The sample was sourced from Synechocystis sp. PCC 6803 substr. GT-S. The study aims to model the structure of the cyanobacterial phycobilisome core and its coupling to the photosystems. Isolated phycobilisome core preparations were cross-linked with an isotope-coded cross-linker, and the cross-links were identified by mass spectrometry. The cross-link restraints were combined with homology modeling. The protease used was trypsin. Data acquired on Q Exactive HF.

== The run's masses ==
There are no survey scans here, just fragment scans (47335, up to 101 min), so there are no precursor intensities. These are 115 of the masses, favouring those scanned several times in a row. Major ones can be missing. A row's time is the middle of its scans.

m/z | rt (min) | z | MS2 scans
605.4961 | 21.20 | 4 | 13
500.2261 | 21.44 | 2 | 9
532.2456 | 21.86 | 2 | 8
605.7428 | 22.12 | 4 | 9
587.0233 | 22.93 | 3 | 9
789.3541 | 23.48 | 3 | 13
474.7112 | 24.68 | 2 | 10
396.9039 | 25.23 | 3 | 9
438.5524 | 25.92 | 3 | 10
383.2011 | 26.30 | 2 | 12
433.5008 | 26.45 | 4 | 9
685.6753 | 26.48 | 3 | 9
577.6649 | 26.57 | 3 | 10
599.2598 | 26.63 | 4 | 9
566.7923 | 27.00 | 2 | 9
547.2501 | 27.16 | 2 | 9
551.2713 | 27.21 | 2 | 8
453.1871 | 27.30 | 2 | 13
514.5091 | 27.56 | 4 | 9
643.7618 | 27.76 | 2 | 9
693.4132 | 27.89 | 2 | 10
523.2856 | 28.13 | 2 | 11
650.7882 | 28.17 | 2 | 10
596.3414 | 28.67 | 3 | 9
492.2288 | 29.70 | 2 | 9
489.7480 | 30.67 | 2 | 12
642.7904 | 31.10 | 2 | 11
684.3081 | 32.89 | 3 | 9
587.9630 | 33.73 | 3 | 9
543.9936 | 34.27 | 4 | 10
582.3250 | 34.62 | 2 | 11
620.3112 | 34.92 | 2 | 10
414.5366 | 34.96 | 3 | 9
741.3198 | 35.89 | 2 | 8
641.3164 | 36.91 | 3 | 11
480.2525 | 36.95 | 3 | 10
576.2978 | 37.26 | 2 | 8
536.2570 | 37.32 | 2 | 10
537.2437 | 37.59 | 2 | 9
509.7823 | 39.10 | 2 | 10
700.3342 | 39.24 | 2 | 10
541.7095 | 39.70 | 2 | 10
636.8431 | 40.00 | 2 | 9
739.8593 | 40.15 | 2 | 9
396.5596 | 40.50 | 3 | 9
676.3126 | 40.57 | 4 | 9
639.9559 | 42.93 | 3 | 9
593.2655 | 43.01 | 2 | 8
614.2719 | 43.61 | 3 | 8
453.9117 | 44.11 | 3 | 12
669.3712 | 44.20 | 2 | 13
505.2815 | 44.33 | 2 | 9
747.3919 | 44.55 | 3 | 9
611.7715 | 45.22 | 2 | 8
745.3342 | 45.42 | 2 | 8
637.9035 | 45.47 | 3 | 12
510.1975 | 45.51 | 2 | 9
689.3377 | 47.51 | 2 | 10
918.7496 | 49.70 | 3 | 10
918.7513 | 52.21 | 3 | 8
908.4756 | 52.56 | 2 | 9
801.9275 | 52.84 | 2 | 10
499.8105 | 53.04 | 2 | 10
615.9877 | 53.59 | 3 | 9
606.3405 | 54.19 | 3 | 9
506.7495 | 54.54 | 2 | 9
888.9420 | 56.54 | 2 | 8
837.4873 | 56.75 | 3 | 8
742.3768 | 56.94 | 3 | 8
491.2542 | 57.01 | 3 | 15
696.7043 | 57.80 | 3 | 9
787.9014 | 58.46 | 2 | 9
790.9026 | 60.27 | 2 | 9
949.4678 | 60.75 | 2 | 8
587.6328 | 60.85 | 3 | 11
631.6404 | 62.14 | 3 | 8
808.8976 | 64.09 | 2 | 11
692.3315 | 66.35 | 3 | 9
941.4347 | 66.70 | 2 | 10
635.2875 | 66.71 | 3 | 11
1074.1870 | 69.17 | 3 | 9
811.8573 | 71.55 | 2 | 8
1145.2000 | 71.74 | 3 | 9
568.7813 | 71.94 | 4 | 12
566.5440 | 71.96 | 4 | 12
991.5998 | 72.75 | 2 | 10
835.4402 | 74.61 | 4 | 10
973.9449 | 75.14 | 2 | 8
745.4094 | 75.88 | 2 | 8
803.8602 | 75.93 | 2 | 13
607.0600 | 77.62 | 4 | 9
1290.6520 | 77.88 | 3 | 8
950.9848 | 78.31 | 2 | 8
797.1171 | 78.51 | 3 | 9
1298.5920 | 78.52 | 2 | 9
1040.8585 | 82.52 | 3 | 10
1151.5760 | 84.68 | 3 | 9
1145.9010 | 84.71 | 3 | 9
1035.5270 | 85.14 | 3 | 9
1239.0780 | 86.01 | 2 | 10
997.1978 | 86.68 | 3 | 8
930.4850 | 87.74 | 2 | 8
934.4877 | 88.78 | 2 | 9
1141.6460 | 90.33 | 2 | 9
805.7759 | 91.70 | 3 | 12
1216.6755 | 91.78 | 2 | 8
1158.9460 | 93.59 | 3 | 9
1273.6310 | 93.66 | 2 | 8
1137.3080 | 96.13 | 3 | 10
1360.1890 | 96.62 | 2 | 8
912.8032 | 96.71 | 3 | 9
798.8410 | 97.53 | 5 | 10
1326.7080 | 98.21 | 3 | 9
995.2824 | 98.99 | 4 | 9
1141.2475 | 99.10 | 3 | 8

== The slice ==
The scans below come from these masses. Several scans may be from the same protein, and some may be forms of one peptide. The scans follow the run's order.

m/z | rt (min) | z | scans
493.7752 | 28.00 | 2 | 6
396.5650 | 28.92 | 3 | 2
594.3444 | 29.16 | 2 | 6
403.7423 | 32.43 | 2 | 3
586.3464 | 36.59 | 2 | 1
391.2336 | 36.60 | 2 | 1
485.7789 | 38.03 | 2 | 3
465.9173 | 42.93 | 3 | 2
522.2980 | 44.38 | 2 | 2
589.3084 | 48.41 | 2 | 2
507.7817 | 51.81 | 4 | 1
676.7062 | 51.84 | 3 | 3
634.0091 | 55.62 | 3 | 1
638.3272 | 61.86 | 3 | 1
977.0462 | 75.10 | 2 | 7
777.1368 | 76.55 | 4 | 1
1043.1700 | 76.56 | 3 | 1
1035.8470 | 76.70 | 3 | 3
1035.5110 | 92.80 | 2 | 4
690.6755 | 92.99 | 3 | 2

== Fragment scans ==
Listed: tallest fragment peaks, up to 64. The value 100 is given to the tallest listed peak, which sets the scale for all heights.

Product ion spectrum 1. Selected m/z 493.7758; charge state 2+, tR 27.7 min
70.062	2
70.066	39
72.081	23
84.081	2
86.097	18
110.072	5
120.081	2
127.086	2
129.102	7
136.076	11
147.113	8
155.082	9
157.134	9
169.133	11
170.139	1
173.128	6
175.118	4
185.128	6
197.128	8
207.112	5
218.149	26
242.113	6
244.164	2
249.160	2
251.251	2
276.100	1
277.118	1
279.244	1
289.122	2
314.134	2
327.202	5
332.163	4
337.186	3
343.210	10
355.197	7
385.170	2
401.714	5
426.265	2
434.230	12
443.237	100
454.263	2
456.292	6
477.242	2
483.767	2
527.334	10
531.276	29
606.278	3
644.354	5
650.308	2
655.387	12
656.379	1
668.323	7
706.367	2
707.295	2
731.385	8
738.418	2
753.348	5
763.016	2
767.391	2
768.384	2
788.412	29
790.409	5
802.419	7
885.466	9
Ion assignments:
| m/z | ion |
|---|---|
| 70.066 | imm P |
| 86.097 | imm L/I |
| 157.134 | a2 |
| 175.118 | y1 |
| 185.128 | b2 |
| 332.163 | b3 |
| 343.210 | y3 |
| 401.714 | y7++ |
| 456.292 | y4 |
| 527.334 | y5 |
| 655.387 | y6 |
| 802.419 | y7 |
Match: AIM(ox)QALPAR
Match probability: 99%
Protein: Polyribonucleotide nucleotidyltransferase (pnp, P72659)

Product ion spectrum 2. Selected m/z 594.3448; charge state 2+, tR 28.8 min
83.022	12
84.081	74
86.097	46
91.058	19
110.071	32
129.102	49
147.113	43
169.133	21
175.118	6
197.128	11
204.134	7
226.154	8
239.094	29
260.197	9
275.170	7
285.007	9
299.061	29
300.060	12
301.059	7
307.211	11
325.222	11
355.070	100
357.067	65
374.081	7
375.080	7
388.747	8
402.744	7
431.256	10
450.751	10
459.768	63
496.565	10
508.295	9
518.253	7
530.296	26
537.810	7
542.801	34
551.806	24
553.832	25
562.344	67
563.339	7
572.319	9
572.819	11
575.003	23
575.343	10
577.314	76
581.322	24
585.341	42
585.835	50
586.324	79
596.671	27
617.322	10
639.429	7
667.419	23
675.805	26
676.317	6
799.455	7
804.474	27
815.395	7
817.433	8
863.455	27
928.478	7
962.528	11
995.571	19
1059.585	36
Ion assignments:
| m/z | ion |
|---|---|
| 84.081 | imm K-NH3 |
| 86.097 | imm L/I |
| 129.102 | y1-H2O |
| 147.113 | y1 |
| 226.154 | b2 |
| 260.197 | y2 |
| 307.211 | b3-H2O |
| 325.222 | b3 |
| 530.296 | y11++ |
| 562.344 | parent-CH4SO++ |
| 585.341 | parent-H2O++ |
| 585.835 | parent-NH3++ |
| 815.395 | b9 |
| 863.455 | y9 |
| 928.478 | b10 |
| 962.528 | y10 |
| 1059.585 | y11 |
Match: KPVSGAAM(ox)GLIK
Match probability: 99%
Protein: Polyribonucleotide nucleotidyltransferase (pnp, P72659)

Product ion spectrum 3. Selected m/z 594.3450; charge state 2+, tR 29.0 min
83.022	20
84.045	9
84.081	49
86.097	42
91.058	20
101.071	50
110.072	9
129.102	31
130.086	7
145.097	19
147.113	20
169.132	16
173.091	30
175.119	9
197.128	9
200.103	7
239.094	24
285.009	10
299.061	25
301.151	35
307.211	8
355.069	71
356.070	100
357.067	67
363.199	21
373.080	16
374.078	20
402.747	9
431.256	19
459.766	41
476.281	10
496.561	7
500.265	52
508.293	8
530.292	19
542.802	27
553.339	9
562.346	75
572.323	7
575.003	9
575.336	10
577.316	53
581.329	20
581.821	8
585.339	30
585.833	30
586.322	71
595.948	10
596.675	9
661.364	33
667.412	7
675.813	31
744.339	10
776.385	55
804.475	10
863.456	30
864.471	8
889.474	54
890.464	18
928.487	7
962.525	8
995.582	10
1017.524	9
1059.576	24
Same precursor as scan 2 and at about the same time. Shared peaks include that scan's b10, y1, y9, y10, y11 and y11++.
Ion assignments:
| m/z | ion |
|---|---|
| 84.081 | imm K-NH3 |
| 86.097 | imm L/I |
| 129.102 | y1-H2O |
| 130.086 | y1-NH3 |
| 147.113 | y1 |
| 307.211 | b3-H2O |
| 530.292 | y11++ |
| 585.339 | parent-H2O++ |
| 863.456 | y9 |
| 928.487 | b10 |
| 962.525 | y10 |
| 995.582 | y11-CH4SO |
| 1059.576 | y11 |
Match: KPVSGAAM(ox)GLIK
Match probability: 90%
Protein: Polyribonucleotide nucleotidyltransferase (pnp, P72659)

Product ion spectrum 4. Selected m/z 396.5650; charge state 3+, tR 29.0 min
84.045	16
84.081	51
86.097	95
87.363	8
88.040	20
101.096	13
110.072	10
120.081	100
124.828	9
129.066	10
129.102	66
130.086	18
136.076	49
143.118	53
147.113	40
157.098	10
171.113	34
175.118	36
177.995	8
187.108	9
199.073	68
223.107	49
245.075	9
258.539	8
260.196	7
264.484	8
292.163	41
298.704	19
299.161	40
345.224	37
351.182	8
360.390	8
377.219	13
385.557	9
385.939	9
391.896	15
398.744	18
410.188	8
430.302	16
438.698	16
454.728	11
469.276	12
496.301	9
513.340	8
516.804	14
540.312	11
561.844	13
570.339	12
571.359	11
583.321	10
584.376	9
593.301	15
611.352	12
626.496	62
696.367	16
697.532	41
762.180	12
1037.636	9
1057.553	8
Ion assignments:
| m/z | ion |
|---|---|
| 84.081 | imm K-NH3 |
| 86.097 | imm L/I |
| 129.102 | y1-H2O |
| 130.086 | y1-NH3 |
| 147.113 | y1 |
| 260.196 | y2 |
| 430.302 | y4 |
| 469.276 | b5 |
| 513.340 | y5-CH4SO |
| 540.312 | b6 |
| 584.376 | y6-CH4SO |
| 611.352 | b7 |
Match: KPVSGAAM(ox)GLIK
Match probability: 99%
Protein: Polyribonucleotide nucleotidyltransferase (pnp, P72659)

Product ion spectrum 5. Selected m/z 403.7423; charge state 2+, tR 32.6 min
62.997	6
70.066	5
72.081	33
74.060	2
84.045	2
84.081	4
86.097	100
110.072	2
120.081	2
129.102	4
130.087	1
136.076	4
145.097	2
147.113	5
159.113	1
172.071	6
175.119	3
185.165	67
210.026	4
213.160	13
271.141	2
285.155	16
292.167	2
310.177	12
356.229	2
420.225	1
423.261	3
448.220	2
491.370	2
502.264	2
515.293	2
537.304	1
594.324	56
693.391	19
Ion assignments:
| m/z | ion |
|---|---|
| 72.081 | imm V |
| 84.081 | imm K-NH3 |
| 86.097 | imm L/I |
| 129.102 | y1-H2O |
| 130.087 | y1-NH3 |
| 136.076 | imm Y |
| 147.113 | y1 |
| 172.071 | int GN |
| 185.165 | a2 |
| 213.160 | b2 |
| 271.141 | int VGN |
| 285.155 | int GNL |
| 292.167 | y2-H2O |
| 310.177 | y2 |
| 423.261 | y3 |
| 448.220 | int GNLY |
| 537.304 | y4 |
| 594.324 | y5 |
| 693.391 | y6 |
Match: LVGNLYK
Match probability: 99%
Protein: Polyribonucleotide nucleotidyltransferase (pnp, P72659)

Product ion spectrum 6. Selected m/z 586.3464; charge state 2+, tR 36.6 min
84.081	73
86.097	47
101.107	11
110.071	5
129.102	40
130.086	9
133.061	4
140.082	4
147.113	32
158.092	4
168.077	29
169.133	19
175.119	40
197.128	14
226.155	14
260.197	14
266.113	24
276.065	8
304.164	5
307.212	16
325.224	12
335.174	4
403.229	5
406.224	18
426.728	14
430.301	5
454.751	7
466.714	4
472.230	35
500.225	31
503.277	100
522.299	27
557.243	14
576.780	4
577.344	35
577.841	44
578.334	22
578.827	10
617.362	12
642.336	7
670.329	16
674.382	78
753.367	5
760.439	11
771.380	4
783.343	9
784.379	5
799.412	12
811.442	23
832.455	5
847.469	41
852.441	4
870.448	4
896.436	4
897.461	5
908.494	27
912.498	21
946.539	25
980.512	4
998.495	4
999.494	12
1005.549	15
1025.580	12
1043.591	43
Compared with scan 4, the neutral mass is about 15.99 Da lighter. Recurring here: that scan's y1, y2 and y4.
Ion assignments:
| m/z | ion |
|---|---|
| 84.081 | imm K-NH3 |
| 86.097 | imm L/I |
| 101.107 | a1 |
| 129.102 | y1-H2O |
| 130.086 | y1-NH3 |
| 147.113 | y1 |
| 226.155 | b2 |
| 260.197 | y2 |
| 307.212 | b3-H2O |
| 325.224 | b3 |
| 430.301 | y4 |
| 522.299 | y11++ |
| 577.344 | parent-H2O++ |
| 577.841 | parent-H2O++ M+1 |
| 760.439 | y8 |
| 799.412 | b9 |
| 847.469 | y9 |
| 912.498 | b10 |
| 946.539 | y10 |
| 1025.580 | b11 |
| 1043.591 | y11 |
Match: KPVSGAAMGLIK
Match probability: 99%
Protein: Polyribonucleotide nucleotidyltransferase (pnp, P72659)

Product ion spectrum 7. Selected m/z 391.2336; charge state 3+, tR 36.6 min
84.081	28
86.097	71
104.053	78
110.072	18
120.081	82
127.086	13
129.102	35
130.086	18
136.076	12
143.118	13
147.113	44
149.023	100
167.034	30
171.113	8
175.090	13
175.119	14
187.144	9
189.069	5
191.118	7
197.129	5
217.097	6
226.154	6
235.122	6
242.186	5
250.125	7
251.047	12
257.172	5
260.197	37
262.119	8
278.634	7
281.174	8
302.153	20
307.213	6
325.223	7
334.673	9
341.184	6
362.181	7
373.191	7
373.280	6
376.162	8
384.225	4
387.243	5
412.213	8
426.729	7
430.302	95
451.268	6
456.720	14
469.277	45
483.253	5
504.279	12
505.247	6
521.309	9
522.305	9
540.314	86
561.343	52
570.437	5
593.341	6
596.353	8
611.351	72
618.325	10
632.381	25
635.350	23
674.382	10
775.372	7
The same neutral mass as scan 6, in a different charge state and at about the same time. The peaks in common include scan 6's b2, b3, y1, y2, y4 and y11++.
Ion assignments:
| m/z | ion |
|---|---|
| 84.081 | imm K-NH3 |
| 86.097 | imm L/I |
| 104.053 | imm M |
| 129.102 | y1-H2O |
| 130.086 | y1-NH3 |
| 143.118 | int GL-CO |
| 147.113 | y1 |
| 171.113 | int GL |
| 187.144 | y3++ |
| 189.069 | int MG |
| 197.129 | int PV |
| 226.154 | b2 |
| 242.186 | y2-H2O |
| 260.197 | y2 |
| 281.174 | y5++ |
| 302.153 | int MGL |
| 307.213 | b3-H2O |
| 325.223 | b3 |
| 341.184 | int PVSG |
| 373.191 | int AMGL |
| 373.280 | y3 |
| 430.302 | y4 |
| 451.268 | b5-H2O |
| 469.277 | b5 |
| 483.253 | int PVSGAA |
| 522.305 | y11++ |
| 540.314 | b6 |
| 561.343 | y5 |
| 593.341 | b7-H2O |
| 611.351 | b7 |
| 632.381 | y6 |
Match: KPVSGAAMGLIK
Match probability: 99%
Protein: Polyribonucleotide nucleotidyltransferase (pnp, P72659)

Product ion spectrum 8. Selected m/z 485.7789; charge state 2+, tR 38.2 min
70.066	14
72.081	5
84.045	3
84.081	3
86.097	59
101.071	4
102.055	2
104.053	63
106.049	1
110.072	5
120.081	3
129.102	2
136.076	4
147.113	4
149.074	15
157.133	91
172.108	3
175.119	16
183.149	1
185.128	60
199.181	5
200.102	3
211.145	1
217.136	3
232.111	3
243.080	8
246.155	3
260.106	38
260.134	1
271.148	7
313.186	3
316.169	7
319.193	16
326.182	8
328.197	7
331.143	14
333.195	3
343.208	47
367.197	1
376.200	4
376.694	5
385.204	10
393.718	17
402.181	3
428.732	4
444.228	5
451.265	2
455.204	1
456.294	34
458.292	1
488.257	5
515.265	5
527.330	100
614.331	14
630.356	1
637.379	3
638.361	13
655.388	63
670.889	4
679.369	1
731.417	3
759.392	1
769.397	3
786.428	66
Relative to scan 1, the neutral mass is about 15.99 Da lighter. Shared peaks include scan 1's b2, y1, y3, y4, y5 and y6. Shifted by that mass, divided by the ion's charge: that scan's b3 to 316.169, y7 to 786.428, y7++ to 393.718.
Ion assignments:
| m/z | ion |
|---|---|
| 70.066 | imm P |
| 84.045 | imm Q-NH3 |
| 86.097 | imm L/I |
| 101.071 | imm Q |
| 104.053 | imm M |
| 157.133 | a2 |
| 172.108 | int QA-CO |
| 175.119 | y1 |
| 183.149 | int LP-CO |
| 185.128 | b2 |
| 200.102 | int QA |
| 211.145 | int LP |
| 232.111 | int MQ-CO |
| 246.155 | y2 |
| 260.106 | int MQ |
| 313.186 | int QAL |
| 316.169 | b3 |
| 326.182 | y3-NH3 |
| 328.197 | y6++ |
| 331.143 | int MQA |
| 343.208 | y3 |
| 385.204 | y7-NH3++ |
| 393.718 | y7++ |
| 444.228 | b4 |
| 456.294 | y4 |
| 515.265 | b5 |
| 527.330 | y5 |
| 638.361 | y6-NH3 |
| 655.388 | y6 |
| 769.397 | y7-NH3 |
| 786.428 | y7 |
Match: AIMQALPAR
Match probability: 99%
Protein: Polyribonucleotide nucleotidyltransferase (pnp, P72659)

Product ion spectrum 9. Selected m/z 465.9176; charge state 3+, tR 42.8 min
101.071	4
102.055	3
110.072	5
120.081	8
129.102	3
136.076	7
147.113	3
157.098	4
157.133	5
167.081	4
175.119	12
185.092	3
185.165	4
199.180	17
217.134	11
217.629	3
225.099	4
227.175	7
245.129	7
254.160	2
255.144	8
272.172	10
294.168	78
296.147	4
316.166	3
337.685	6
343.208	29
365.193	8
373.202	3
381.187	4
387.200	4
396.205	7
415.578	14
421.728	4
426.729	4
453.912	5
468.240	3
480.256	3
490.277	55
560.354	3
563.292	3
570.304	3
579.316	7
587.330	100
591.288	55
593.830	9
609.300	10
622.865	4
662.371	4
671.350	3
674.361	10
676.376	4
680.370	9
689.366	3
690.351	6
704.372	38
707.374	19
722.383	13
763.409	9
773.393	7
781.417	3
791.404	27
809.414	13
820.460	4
Ion assignments:
| m/z | ion |
|---|---|
| 102.055 | a1 |
| 120.081 | imm F |
| 157.098 | int SP-CO |
| 167.081 | int SP-H2O |
| 175.119 | y1 |
| 185.092 | int SP |
| 217.134 | int PF-CO |
| 245.129 | int PF |
| 254.160 | y2-H2O |
| 255.144 | y2-NH3 |
| 272.172 | y2 |
| 294.168 | y5++ |
| 296.147 | b5-H2O++ |
| 316.166 | int PFA |
| 337.685 | y6++ |
| 343.208 | y3 |
| 365.193 | b3-H2O |
| 396.205 | b7-H2O++ |
| 480.256 | b4 |
| 490.277 | y4 |
| 570.304 | y5-NH3 |
| 587.330 | y5 |
| 591.288 | b5-H2O |
| 609.300 | b5 |
| 674.361 | y6 |
| 680.370 | int PRPELS |
| 704.372 | b6-H2O |
| 722.383 | b6 |
| 781.417 | a7 |
| 791.404 | b7-H2O |
| 809.414 | b7 |
Match: EPRPELSPFAPR
Match probability: 99%
Protein: Polyribonucleotide nucleotidyltransferase (pnp, P72659)

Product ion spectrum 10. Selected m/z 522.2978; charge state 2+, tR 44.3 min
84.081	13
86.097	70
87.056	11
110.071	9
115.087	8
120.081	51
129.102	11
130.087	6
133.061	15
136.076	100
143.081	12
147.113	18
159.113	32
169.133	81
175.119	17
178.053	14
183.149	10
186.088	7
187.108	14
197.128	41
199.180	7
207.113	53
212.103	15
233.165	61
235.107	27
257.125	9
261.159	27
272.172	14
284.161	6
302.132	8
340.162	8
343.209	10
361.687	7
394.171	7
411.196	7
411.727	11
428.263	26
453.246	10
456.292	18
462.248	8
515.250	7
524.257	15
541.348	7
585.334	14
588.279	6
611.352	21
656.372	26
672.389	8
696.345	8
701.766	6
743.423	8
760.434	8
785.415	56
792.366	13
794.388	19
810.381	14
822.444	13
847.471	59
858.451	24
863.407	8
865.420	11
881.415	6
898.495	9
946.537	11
Relative to scan 6, this peptide measures about 128.10 Da lighter. The peaks in common include scan 6's y1, y8, y9 and y10. Shifted by that mass: scan 6's b3 to 197.128 (b2 here).
Ion assignments:
| m/z | ion |
|---|---|
| 84.081 | imm K-NH3 |
| 86.097 | imm L/I |
| 129.102 | y1-H2O |
| 130.087 | y1-NH3 |
| 147.113 | y1 |
| 169.133 | a2 |
| 197.128 | b2 |
| 284.161 | b3 |
| 760.434 | y8 |
| 847.471 | y9 |
| 946.537 | y10 |
Match: PVSGAAMGLIK
Match probability: 55%
Not ruled out: none of these (prob. 45%)
Protein: Polyribonucleotide nucleotidyltransferase (pnp, P72659), if the peptide is right

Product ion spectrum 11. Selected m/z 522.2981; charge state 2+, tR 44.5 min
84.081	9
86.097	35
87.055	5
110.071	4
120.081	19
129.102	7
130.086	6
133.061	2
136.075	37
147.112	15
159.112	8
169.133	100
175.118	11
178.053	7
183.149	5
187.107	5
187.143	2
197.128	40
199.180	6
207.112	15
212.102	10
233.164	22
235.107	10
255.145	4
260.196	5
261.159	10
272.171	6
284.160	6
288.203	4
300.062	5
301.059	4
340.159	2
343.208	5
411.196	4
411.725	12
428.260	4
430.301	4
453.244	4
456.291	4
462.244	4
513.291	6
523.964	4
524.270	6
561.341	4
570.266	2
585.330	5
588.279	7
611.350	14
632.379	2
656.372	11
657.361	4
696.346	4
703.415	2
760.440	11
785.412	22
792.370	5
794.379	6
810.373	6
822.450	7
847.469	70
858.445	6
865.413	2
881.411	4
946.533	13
Compared with scan 6, this peptide measures about 128.10 Da lighter. Shared peaks include that scan's y1, y2, y4, y8, y9 and y10. Shifted by that mass: scan 6's b3 to 197.128 (b2 here).
Ion assignments:
| m/z | ion |
|---|---|
| 84.081 | imm K-NH3 |
| 86.097 | imm L/I |
| 129.102 | y1-H2O |
| 130.086 | y1-NH3 |
| 147.112 | y1 |
| 159.112 | int VS-CO |
| 169.133 | a2 |
| 187.107 | int VS |
| 197.128 | b2 |
| 260.196 | y2 |
| 284.160 | b3 |
| 430.301 | y4 |
| 513.291 | parent-H2O++ |
| 561.341 | y5 |
| 632.379 | y6 |
| 703.415 | y7 |
| 760.440 | y8 |
| 847.469 | y9 |
| 946.533 | y10 |
Match: PVSGAAMGLIK
Match probability: 99%
Protein: Polyribonucleotide nucleotidyltransferase (pnp, P72659)

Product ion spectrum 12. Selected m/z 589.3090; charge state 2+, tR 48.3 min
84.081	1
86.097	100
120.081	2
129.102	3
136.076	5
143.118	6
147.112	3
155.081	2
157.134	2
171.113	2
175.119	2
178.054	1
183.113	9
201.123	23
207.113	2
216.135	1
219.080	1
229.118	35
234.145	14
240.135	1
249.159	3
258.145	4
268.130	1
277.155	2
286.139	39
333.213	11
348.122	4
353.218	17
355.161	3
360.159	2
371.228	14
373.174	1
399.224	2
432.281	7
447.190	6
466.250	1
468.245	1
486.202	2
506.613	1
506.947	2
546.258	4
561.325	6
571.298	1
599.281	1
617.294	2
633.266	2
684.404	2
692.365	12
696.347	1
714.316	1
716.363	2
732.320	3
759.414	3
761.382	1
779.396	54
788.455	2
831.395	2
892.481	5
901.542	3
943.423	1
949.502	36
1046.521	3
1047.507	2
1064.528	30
Ion assignments:
| m/z | ion |
|---|---|
| 84.081 | imm K-NH3 |
| 86.097 | imm L/I |
| 129.102 | y1-H2O |
| 143.118 | int GL-CO |
| 147.112 | y1 |
| 171.113 | int GL |
| 201.123 | a2 |
| 216.135 | y2-H2O |
| 219.080 | int SM |
| 229.118 | b2 |
| 234.145 | y2 |
| 258.145 | a3 |
| 268.130 | b3-H2O |
| 286.139 | b3 |
| 333.213 | y3 |
| 348.122 | int SME |
| 360.159 | int MEV |
| 371.228 | a4 |
| 373.174 | int DGLS |
| 399.224 | b4 |
| 432.281 | y4 |
| 447.190 | int SMEV |
| 466.250 | y9-H2O++ |
| 468.245 | b5-H2O |
| 561.325 | y5 |
| 599.281 | b6-H2O |
| 617.294 | b6 |
| 692.365 | y6 |
| 761.382 | y7-H2O |
| 779.396 | y7 |
| 892.481 | y8 |
| 949.502 | y9 |
| 1046.521 | y10-H2O |
| 1047.507 | y10-NH3 |
| 1064.528 | y10 |
Match: IDGLSMEVVSK
Match probability: 99%
Protein: Polyribonucleotide nucleotidyltransferase (pnp, P72659)

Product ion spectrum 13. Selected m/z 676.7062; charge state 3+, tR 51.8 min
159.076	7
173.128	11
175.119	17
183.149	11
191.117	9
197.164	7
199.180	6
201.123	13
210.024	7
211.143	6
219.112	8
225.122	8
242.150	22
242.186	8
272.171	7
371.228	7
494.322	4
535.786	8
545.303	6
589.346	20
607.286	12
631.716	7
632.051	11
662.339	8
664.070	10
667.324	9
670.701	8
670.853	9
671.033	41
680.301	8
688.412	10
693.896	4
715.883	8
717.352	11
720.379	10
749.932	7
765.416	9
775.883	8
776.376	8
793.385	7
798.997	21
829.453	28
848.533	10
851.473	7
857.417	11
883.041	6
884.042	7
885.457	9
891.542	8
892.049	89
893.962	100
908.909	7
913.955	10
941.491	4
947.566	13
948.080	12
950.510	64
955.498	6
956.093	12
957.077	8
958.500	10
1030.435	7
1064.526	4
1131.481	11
Ion assignments:
| m/z | ion |
|---|---|
| 173.128 | int IS-CO |
| 175.119 | y1 |
| 183.149 | int PI-CO |
| 201.123 | int IS |
| 211.143 | int PI |
| 242.186 | b2 |
| 272.171 | y2 |
| 371.228 | b3 |
| 589.346 | y5 |
| 662.339 | b11-NH3++ |
| 670.701 | parent-H2O+++ |
| 670.853 | b11++ |
| 671.033 | parent-NH3+++ |
| 688.412 | y6 |
| 715.883 | y12++ |
| 720.379 | b12++ |
| 765.416 | y13++ |
| 829.453 | y14++ |
| 885.457 | y15-NH3++ |
| 893.962 | y15++ |
| 941.491 | y16-H2O++ |
| 947.566 | b8-NH3 |
| 950.510 | y16++ |
| 1064.526 | y9 |
Match: KLEQVRPISC(cam)EVGFLPR
Match probability: 99%
Protein: Polyribonucleotide nucleotidyltransferase (pnp, P72659)

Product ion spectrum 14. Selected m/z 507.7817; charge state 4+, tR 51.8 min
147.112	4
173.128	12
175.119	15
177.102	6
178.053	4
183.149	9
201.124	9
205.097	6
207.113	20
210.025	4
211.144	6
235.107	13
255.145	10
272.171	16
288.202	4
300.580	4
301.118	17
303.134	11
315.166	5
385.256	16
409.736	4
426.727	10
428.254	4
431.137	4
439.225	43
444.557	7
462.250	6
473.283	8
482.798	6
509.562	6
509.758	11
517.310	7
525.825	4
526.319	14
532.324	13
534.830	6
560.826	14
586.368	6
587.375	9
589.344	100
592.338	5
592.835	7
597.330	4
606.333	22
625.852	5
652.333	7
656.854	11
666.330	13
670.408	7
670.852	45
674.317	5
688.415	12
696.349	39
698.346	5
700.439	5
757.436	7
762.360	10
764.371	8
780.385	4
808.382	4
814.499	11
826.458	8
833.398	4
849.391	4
Same neutral mass as scan 13, at another charge and at about the same time. Shared peaks include scan 13's b11++, y1, y2, y5 and y6.
Ion assignments:
| m/z | ion |
|---|---|
| 175.119 | y1 |
| 255.145 | y2-NH3 |
| 272.171 | y2 |
| 385.256 | y3 |
| 482.798 | b8++ |
| 517.310 | b9-H2O++ |
| 526.319 | b9++ |
| 532.324 | y4 |
| 589.344 | y5 |
| 597.330 | b10-H2O++ |
| 606.333 | b10++ |
| 670.852 | b11++ |
| 688.415 | y6 |
Match: KLEQVRPISC(cam)EVGFLPR
Match probability: 99%
Protein: Polyribonucleotide nucleotidyltransferase (pnp, P72659)

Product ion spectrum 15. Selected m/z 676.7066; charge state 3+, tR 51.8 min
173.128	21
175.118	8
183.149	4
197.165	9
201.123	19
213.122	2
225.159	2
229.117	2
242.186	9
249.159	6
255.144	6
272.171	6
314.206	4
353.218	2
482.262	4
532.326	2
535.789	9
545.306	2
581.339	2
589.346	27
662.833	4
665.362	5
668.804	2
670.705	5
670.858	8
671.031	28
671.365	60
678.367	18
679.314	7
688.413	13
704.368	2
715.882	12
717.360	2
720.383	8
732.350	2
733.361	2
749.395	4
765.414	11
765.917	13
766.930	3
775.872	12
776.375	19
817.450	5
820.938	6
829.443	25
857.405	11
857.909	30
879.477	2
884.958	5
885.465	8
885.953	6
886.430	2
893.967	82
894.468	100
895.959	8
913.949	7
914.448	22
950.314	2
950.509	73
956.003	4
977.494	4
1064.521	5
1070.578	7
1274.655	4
Same neutral mass as scan 14, in a different charge state and at about the same time. Shared peaks include scan 14's b11++, y1, y2, y4, y5 and y6.
Ion assignments:
| m/z | ion |
|---|---|
| 173.128 | int IS-CO |
| 175.118 | y1 |
| 201.123 | int IS |
| 225.159 | b2-NH3 |
| 229.117 | int EV |
| 242.186 | b2 |
| 255.144 | y2-NH3 |
| 272.171 | y2 |
| 353.218 | b3-H2O |
| 482.262 | b4-NH3 |
| 532.326 | y4 |
| 589.346 | y5 |
| 670.705 | parent-H2O+++ |
| 670.858 | b11++ |
| 671.031 | parent-NH3+++ |
| 671.365 | parent-NH3+++ M+1 |
| 688.413 | y6 |
| 715.882 | y12++ |
| 720.383 | b12++ |
| 765.414 | y13++ |
| 765.917 | y13++ M+1 |
| 817.450 | y7 |
| 820.938 | y14-NH3++ |
| 829.443 | y14++ |
| 884.958 | y15-H2O++ |
| 885.465 | y15-H2O++ M+1 |
| 893.967 | y15++ |
| 894.468 | y15++ M+1 |
| 950.509 | y16++ |
| 977.494 | y8 |
| 1064.521 | y9 |
| 1274.655 | y11 |
Match: KLEQVRPISC(cam)EVGFLPR
Match probability: 99%
Protein: Polyribonucleotide nucleotidyltransferase (pnp, P72659)

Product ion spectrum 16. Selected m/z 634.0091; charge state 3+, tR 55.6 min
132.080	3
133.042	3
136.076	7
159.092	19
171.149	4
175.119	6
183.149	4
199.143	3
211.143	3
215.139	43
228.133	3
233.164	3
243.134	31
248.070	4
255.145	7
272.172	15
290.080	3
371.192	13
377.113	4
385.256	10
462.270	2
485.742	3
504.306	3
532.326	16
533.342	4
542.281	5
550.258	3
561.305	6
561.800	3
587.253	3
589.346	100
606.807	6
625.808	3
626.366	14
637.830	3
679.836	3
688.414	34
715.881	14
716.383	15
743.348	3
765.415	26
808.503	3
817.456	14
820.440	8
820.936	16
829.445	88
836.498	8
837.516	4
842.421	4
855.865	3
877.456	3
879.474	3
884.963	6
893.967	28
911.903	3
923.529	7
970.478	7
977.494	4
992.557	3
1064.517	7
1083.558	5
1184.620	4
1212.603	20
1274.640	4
Compared with scan 13, this peptide measures about 128.09 Da lighter. Shared peaks include that scan's y2, y5, y6, y9, y12++, y13++, y14++ and y15++. Shifted by that mass, divided by the ion's charge: that scan's b3 to 243.134 (b2 here), b11++ to 606.807 (b10++ here).
Ion assignments:
| m/z | ion |
|---|---|
| 133.042 | imm C(cam) |
| 175.119 | y1 |
| 183.149 | int PI-CO |
| 211.143 | int PI |
| 215.139 | a2 |
| 228.133 | int QV |
| 243.134 | b2 |
| 248.070 | int SC(cam) |
| 255.145 | y2-NH3 |
| 272.172 | y2 |
| 290.080 | int C(cam)E |
| 371.192 | b3 |
| 377.113 | int SC(cam)E |
| 385.256 | y3 |
| 462.270 | b8++ |
| 532.326 | y4 |
| 542.281 | b9++ |
| 587.253 | int PISC(cam)E |
| 589.346 | y5 |
| 606.807 | b10++ |
| 626.366 | b5 |
| 637.830 | y11++ |
| 688.414 | y6 |
| 715.881 | y12++ |
| 716.383 | y12++ M+1 |
| 765.415 | y13++ |
| 808.503 | a7 |
| 817.456 | y7 |
| 820.440 | y14-H2O++ |
| 820.936 | y14-NH3++ |
| 829.445 | y14++ |
| 836.498 | b7 |
| 884.963 | y15-H2O++ |
| 893.967 | y15++ |
| 923.529 | b8 |
| 977.494 | y8 |
| 1064.517 | y9 |
| 1083.558 | b9 |
| 1212.603 | b10 |
Match: LEQVRPISC(cam)EVGFLPR
Match probability: 99%
Protein: Polyribonucleotide nucleotidyltransferase (pnp, P72659)

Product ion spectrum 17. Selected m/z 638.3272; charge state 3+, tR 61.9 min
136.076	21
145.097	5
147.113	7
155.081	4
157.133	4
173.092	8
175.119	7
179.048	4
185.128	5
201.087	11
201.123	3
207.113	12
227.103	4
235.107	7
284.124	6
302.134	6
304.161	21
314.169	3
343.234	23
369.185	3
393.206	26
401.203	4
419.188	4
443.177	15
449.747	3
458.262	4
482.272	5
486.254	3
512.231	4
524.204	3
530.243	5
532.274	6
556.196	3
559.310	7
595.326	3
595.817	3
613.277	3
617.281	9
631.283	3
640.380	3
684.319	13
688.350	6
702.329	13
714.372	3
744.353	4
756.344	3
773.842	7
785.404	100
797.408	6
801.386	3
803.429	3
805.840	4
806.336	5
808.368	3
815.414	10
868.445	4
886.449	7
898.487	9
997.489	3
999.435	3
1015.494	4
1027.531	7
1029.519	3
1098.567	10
Ion assignments:
| m/z | ion |
|---|---|
| 145.097 | a2 |
| 147.113 | y1 |
| 155.081 | b2-H2O |
| 157.133 | int AI-CO |
| 173.092 | b2 |
| 185.128 | int AI |
| 201.087 | int AE |
| 227.103 | int PE |
| 284.124 | b3-H2O |
| 302.134 | b3 |
| 314.169 | int IAE |
| 343.234 | y3 |
| 393.206 | y7++ |
| 401.203 | b4 |
| 443.177 | int PETD |
| 449.747 | y8++ |
| 458.262 | y4 |
| 512.231 | b5-H2O |
| 530.243 | b5 |
| 559.310 | y5 |
| 613.277 | b6-H2O |
| 684.319 | b7-H2O |
| 688.350 | y6 |
| 702.329 | b7 |
| 785.404 | y7 |
| 797.408 | b8-H2O |
| 815.414 | b8 |
| 868.445 | b9-H2O |
| 886.449 | b9 |
| 898.487 | y8 |
| 997.489 | b10-H2O |
| 1015.494 | b10 |
| 1027.531 | y9 |
| 1098.567 | y10 |
Match: ATEVETAIAELPETDPVK
Match probability: 99%
Protein: Polyribonucleotide nucleotidyltransferase (pnp, P72659)

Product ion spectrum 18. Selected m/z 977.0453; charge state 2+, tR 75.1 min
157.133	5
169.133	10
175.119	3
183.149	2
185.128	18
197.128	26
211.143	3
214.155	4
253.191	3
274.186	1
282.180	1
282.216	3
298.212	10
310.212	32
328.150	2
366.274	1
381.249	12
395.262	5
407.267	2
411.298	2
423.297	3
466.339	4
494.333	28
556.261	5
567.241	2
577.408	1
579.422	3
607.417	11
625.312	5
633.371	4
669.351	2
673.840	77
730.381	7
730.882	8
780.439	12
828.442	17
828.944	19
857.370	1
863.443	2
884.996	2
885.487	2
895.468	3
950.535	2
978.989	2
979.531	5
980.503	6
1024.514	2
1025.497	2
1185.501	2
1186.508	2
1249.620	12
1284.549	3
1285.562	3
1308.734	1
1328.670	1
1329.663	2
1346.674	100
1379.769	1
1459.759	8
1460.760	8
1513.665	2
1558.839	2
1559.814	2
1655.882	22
Ion assignments:
| m/z | ion |
|---|---|
| 157.133 | a2 |
| 169.133 | int PV-CO |
| 175.119 | y1 |
| 183.149 | int IP-CO |
| 185.128 | b2 |
| 197.128 | int PV |
| 211.143 | int IP |
| 274.186 | y2 |
| 298.212 | b3 |
| 310.212 | int IPV |
| 395.262 | b4 |
| 407.267 | int PVLP |
| 423.297 | int IIPV |
| 466.339 | a5 |
| 494.333 | b5 |
| 567.241 | int PPQED |
| 579.422 | a6 |
| 607.417 | b6 |
| 625.312 | y10++ |
| 633.371 | y5 |
| 673.840 | y11++ |
| 730.381 | y12++ |
| 730.882 | y12++ M+1 |
| 780.439 | y6 |
| 828.442 | y14++ |
| 828.944 | y14++ M+1 |
| 895.468 | y7 |
| 1024.514 | y8 |
| 1249.620 | y10 |
| 1328.670 | y11-H2O |
| 1329.663 | y11-H2O M+1 |
| 1346.674 | y11 |
| 1459.759 | y12 |
| 1460.760 | y12 M+1 |
| 1558.839 | y13 |
| 1655.882 | y14 |
Match: AIIPVLPPQEDFPYVVR
Match probability: 99%
Protein: Polyribonucleotide nucleotidyltransferase (pnp, P72659)

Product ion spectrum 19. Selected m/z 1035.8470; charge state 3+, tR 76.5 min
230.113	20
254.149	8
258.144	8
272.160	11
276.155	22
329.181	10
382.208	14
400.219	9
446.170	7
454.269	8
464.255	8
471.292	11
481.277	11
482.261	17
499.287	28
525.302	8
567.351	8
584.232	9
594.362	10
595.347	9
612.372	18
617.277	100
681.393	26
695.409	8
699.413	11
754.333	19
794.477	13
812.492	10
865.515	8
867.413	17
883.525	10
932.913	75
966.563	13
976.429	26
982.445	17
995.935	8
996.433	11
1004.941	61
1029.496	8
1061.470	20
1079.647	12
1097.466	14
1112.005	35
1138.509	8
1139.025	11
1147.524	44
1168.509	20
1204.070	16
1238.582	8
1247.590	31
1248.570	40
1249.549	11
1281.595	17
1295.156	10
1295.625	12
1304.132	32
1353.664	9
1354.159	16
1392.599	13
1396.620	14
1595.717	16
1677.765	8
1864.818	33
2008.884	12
Ion assignments:
| m/z | ion |
|---|---|
| 230.113 | int TQ |
| 254.149 | b3-H2O |
| 258.144 | y2-H2O |
| 272.160 | b3 |
| 276.155 | y2 |
| 329.181 | int TQV |
| 382.208 | b4-H2O |
| 400.219 | b4 |
| 471.292 | a5 |
| 481.277 | b5-H2O |
| 482.261 | b5-NH3 |
| 499.287 | b5 |
| 584.232 | int PGDAQD |
| 594.362 | b6-H2O |
| 595.347 | b6-NH3 |
| 612.372 | b6 |
| 617.277 | y5 |
| 681.393 | b7-H2O |
| 754.333 | y6 |
| 794.477 | b8-H2O |
| 812.492 | b8 |
| 865.515 | b9-H2O |
| 867.413 | y7 |
| 883.525 | b9 |
| 932.913 | y17++ |
| 966.563 | b10-H2O |
| 976.429 | y18++ |
| 982.445 | y8 |
| 995.935 | y19-H2O++ |
| 996.433 | y19-NH3++ |
| 1004.941 | y19++ |
| 1079.647 | b11-H2O |
| 1097.466 | y9 |
| 1112.005 | y21++ |
| 1138.509 | y22-H2O++ |
| 1147.524 | y22++ |
| 1168.509 | y10 |
| 1204.070 | y23++ |
| 1238.582 | y24-H2O++ |
| 1247.590 | y24++ |
| 1281.595 | y11 |
| 1304.132 | y25++ |
| 1353.664 | y26++ |
| 1354.159 | y26++ M+1 |
| 1396.620 | y12 |
| 1595.717 | y14 |
| 1864.818 | y17 |
| 2008.884 | y19 |
Match: GLTQVLSLATLGSPGDAQDLADDLHPEDEK
Match probability: 99%
Protein: Polyribonucleotide nucleotidyltransferase (pnp, P72659)

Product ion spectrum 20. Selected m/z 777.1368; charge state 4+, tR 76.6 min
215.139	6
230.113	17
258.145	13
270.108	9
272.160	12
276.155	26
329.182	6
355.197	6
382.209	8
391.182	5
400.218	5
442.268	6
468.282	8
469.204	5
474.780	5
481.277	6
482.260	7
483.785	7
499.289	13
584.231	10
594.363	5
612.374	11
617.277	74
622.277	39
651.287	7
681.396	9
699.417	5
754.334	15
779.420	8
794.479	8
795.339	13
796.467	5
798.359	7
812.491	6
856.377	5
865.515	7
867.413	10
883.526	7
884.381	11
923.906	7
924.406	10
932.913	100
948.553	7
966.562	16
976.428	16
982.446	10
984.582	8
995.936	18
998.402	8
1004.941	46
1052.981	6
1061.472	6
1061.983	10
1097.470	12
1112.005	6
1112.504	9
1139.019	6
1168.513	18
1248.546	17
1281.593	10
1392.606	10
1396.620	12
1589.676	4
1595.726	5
The same neutral mass as scan 19, in a different charge state and at about the same time. The peaks in common include that scan's y10, y11, y12, y14, y17++, y18++, y19++ and y21++.
Ion assignments:
| m/z | ion |
|---|---|
| 215.139 | int LT |
| 230.113 | int TQ |
| 258.145 | y2-H2O |
| 270.108 | int PGD |
| 272.160 | b3 |
| 276.155 | y2 |
| 329.182 | int TQV |
| 355.197 | int LGSP |
| 382.209 | b4-H2O |
| 391.182 | y3 |
| 400.218 | b4 |
| 442.268 | int LTQV |
| 469.204 | int PGDAQ |
| 481.277 | b5-H2O |
| 482.260 | b5-NH3 |
| 499.289 | b5 |
| 584.231 | int PGDAQD |
| 594.363 | b6-H2O |
| 612.374 | b6 |
| 617.277 | y5 |
| 622.277 | y17+++ |
| 651.287 | y18+++ |
| 681.396 | b7-H2O |
| 754.334 | y6 |
| 794.479 | b8-H2O |
| 798.359 | y14++ |
| 812.491 | b8 |
| 865.515 | b9-H2O |
| 867.413 | y7 |
| 883.526 | b9 |
| 884.381 | y16++ |
| 923.906 | y17-H2O++ |
| 924.406 | y17-NH3++ |
| 932.913 | y17++ |
| 966.562 | b10-H2O |
| 976.428 | y18++ |
| 982.446 | y8 |
| 984.582 | b10 |
| 995.936 | y19-H2O++ |
| 1004.941 | y19++ |
| 1052.981 | y20-NH3++ |
| 1061.472 | y20++ |
| 1061.983 | y20++ M+1 |
| 1097.470 | y9 |
| 1112.005 | y21++ |
| 1112.504 | y21++ M+1 |
| 1139.019 | y22-NH3++ |
| 1168.513 | y10 |
| 1281.593 | y11 |
| 1396.620 | y12 |
| 1595.726 | y14 |
Match: GLTQVLSLATLGSPGDAQDLADDLHPEDEK
Match probability: 99%
Protein: Polyribonucleotide nucleotidyltransferase (pnp, P72659)

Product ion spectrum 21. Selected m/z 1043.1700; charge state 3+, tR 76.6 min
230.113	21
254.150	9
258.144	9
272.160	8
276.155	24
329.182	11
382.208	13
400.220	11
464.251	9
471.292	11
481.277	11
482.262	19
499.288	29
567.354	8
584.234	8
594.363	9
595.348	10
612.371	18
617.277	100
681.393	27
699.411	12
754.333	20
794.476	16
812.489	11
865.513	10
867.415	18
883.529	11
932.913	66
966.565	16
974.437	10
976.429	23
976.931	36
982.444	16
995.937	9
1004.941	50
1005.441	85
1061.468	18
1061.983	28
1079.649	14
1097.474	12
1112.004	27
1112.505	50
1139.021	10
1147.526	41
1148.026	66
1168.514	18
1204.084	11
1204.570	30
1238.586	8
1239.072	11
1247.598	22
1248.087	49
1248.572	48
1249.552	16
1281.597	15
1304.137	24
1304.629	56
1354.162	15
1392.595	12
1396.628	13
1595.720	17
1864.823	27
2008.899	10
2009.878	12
Ion assignments: none
Match: no confident match

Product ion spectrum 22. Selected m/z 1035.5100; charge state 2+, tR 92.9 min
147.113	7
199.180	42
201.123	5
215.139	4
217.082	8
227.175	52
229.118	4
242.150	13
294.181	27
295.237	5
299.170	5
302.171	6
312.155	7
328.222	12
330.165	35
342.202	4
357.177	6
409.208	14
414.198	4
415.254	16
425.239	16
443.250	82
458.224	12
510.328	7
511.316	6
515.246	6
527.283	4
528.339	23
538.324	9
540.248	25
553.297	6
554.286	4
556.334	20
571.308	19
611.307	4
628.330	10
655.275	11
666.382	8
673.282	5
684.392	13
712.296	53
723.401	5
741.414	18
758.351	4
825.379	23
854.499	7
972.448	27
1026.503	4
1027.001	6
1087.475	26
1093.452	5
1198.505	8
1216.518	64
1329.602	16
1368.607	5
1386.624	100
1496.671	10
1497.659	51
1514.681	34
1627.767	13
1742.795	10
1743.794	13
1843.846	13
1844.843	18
Ion assignments:
| m/z | ion |
|---|---|
| 147.113 | y1 |
| 199.180 | a2 |
| 201.123 | int DI-CO |
| 215.139 | int LT |
| 217.082 | int TD |
| 227.175 | b2 |
| 229.118 | int DI |
| 242.150 | int IQ |
| 294.181 | y2 |
| 299.170 | int IQG |
| 312.155 | int LTD-H2O |
| 328.222 | b3 |
| 330.165 | int LTD |
| 357.177 | int DIQ |
| 409.208 | y3 |
| 414.198 | int DIQG |
| 415.254 | a4 |
| 425.239 | b4-H2O |
| 443.250 | b4 |
| 458.224 | int TDIQ |
| 528.339 | a5 |
| 538.324 | b5-H2O |
| 540.248 | y4 |
| 556.334 | b5 |
| 655.275 | y5 |
| 666.382 | b6-H2O |
| 684.392 | b6 |
| 712.296 | y6 |
| 723.401 | b7-H2O |
| 741.414 | b7 |
| 825.379 | y7 |
| 854.499 | b8 |
| 972.448 | y8 |
| 1026.503 | parent-H2O++ |
| 1027.001 | parent-NH3++ |
| 1087.475 | y9 |
| 1198.505 | y10-H2O |
| 1216.518 | y10 |
| 1329.602 | y11 |
| 1368.607 | y12-H2O |
| 1386.624 | y12 |
| 1496.671 | y13-H2O |
| 1497.659 | y13-NH3 |
| 1514.681 | y13 |
| 1627.767 | y14 |
| 1742.795 | y15 |
| 1743.794 | y15 M+1 |
| 1843.846 | y16 |
| 1844.843 | y16 M+1 |
Match: ILTDIQGIEDFLGDMDFK
Match probability: 99%
Protein: Polyribonucleotide nucleotidyltransferase (pnp, P72659)

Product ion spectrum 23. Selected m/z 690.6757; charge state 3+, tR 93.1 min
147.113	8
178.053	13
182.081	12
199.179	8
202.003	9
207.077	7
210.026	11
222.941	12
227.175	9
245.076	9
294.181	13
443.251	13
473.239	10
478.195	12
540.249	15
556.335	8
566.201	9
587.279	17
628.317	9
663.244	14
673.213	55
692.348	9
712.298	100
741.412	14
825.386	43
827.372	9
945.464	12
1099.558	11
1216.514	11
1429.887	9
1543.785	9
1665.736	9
The same neutral mass as scan 22, in a different charge state and at about the same time. Shared peaks include scan 22's b5, b7, y1, y2, y4, y6, y7 and y10.
Ion assignments:
| m/z | ion |
|---|---|
| 147.113 | y1 |
| 199.179 | a2 |
| 227.175 | b2 |
| 245.076 | int ED |
| 294.181 | y2 |
| 443.251 | b4 |
| 540.249 | y4 |
| 556.335 | b5 |
| 712.298 | y6 |
| 741.412 | b7 |
| 825.386 | y7 |
| 1216.514 | y10 |
Match: ILTDIQGIEDFLGDMDFK
Match probability: 99%
Protein: Polyribonucleotide nucleotidyltransferase (pnp, P72659)

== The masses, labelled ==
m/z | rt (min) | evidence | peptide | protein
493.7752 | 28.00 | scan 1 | AIM(ox)QALPAR | pnp
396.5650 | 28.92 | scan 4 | KPVSGAAM(ox)GLIK | pnp
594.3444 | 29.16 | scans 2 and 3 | KPVSGAAM(ox)GLIK | pnp
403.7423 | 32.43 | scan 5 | LVGNLYK | pnp
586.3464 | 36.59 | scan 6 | KPVSGAAMGLIK | pnp
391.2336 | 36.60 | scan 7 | KPVSGAAMGLIK | pnp
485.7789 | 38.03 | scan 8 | AIMQALPAR | pnp
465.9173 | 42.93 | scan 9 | EPRPELSPFAPR | pnp
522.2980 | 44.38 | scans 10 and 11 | PVSGAAMGLIK | pnp
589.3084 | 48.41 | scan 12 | IDGLSMEVVSK | pnp
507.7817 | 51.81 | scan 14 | KLEQVRPISC(cam)EVGFLPR | pnp
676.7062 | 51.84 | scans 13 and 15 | KLEQVRPISC(cam)EVGFLPR | pnp
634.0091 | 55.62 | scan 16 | LEQVRPISC(cam)EVGFLPR | pnp
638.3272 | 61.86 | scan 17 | ATEVETAIAELPETDPVK | pnp
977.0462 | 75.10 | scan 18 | AIIPVLPPQEDFPYVVR | pnp
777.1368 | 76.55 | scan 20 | GLTQVLSLATLGSPGDAQDLADDLHPEDEK | pnp
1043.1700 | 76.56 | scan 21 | unassigned | -
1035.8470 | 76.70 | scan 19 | GLTQVLSLATLGSPGDAQDLADDLHPEDEK | pnp
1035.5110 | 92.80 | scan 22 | ILTDIQGIEDFLGDMDFK | pnp
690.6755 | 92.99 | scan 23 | ILTDIQGIEDFLGDMDFK | pnp

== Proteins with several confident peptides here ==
- Scans 1, 2, 3, 4, 5, 6, 7, 8, 9, 11, 12, 13, 14, 15, 16, 17, 18, 19, 20, 22 and 23: 12 peptides of Polyribonucleotide nucleotidyltransferase (pnp, P72659). These scans cover residues 275-292, 301-307, 329-345, 356-385, 421-437, 470-481, 488-505, 522-541 and 554-565 of its 718 residues. Scan 10 may belong here too.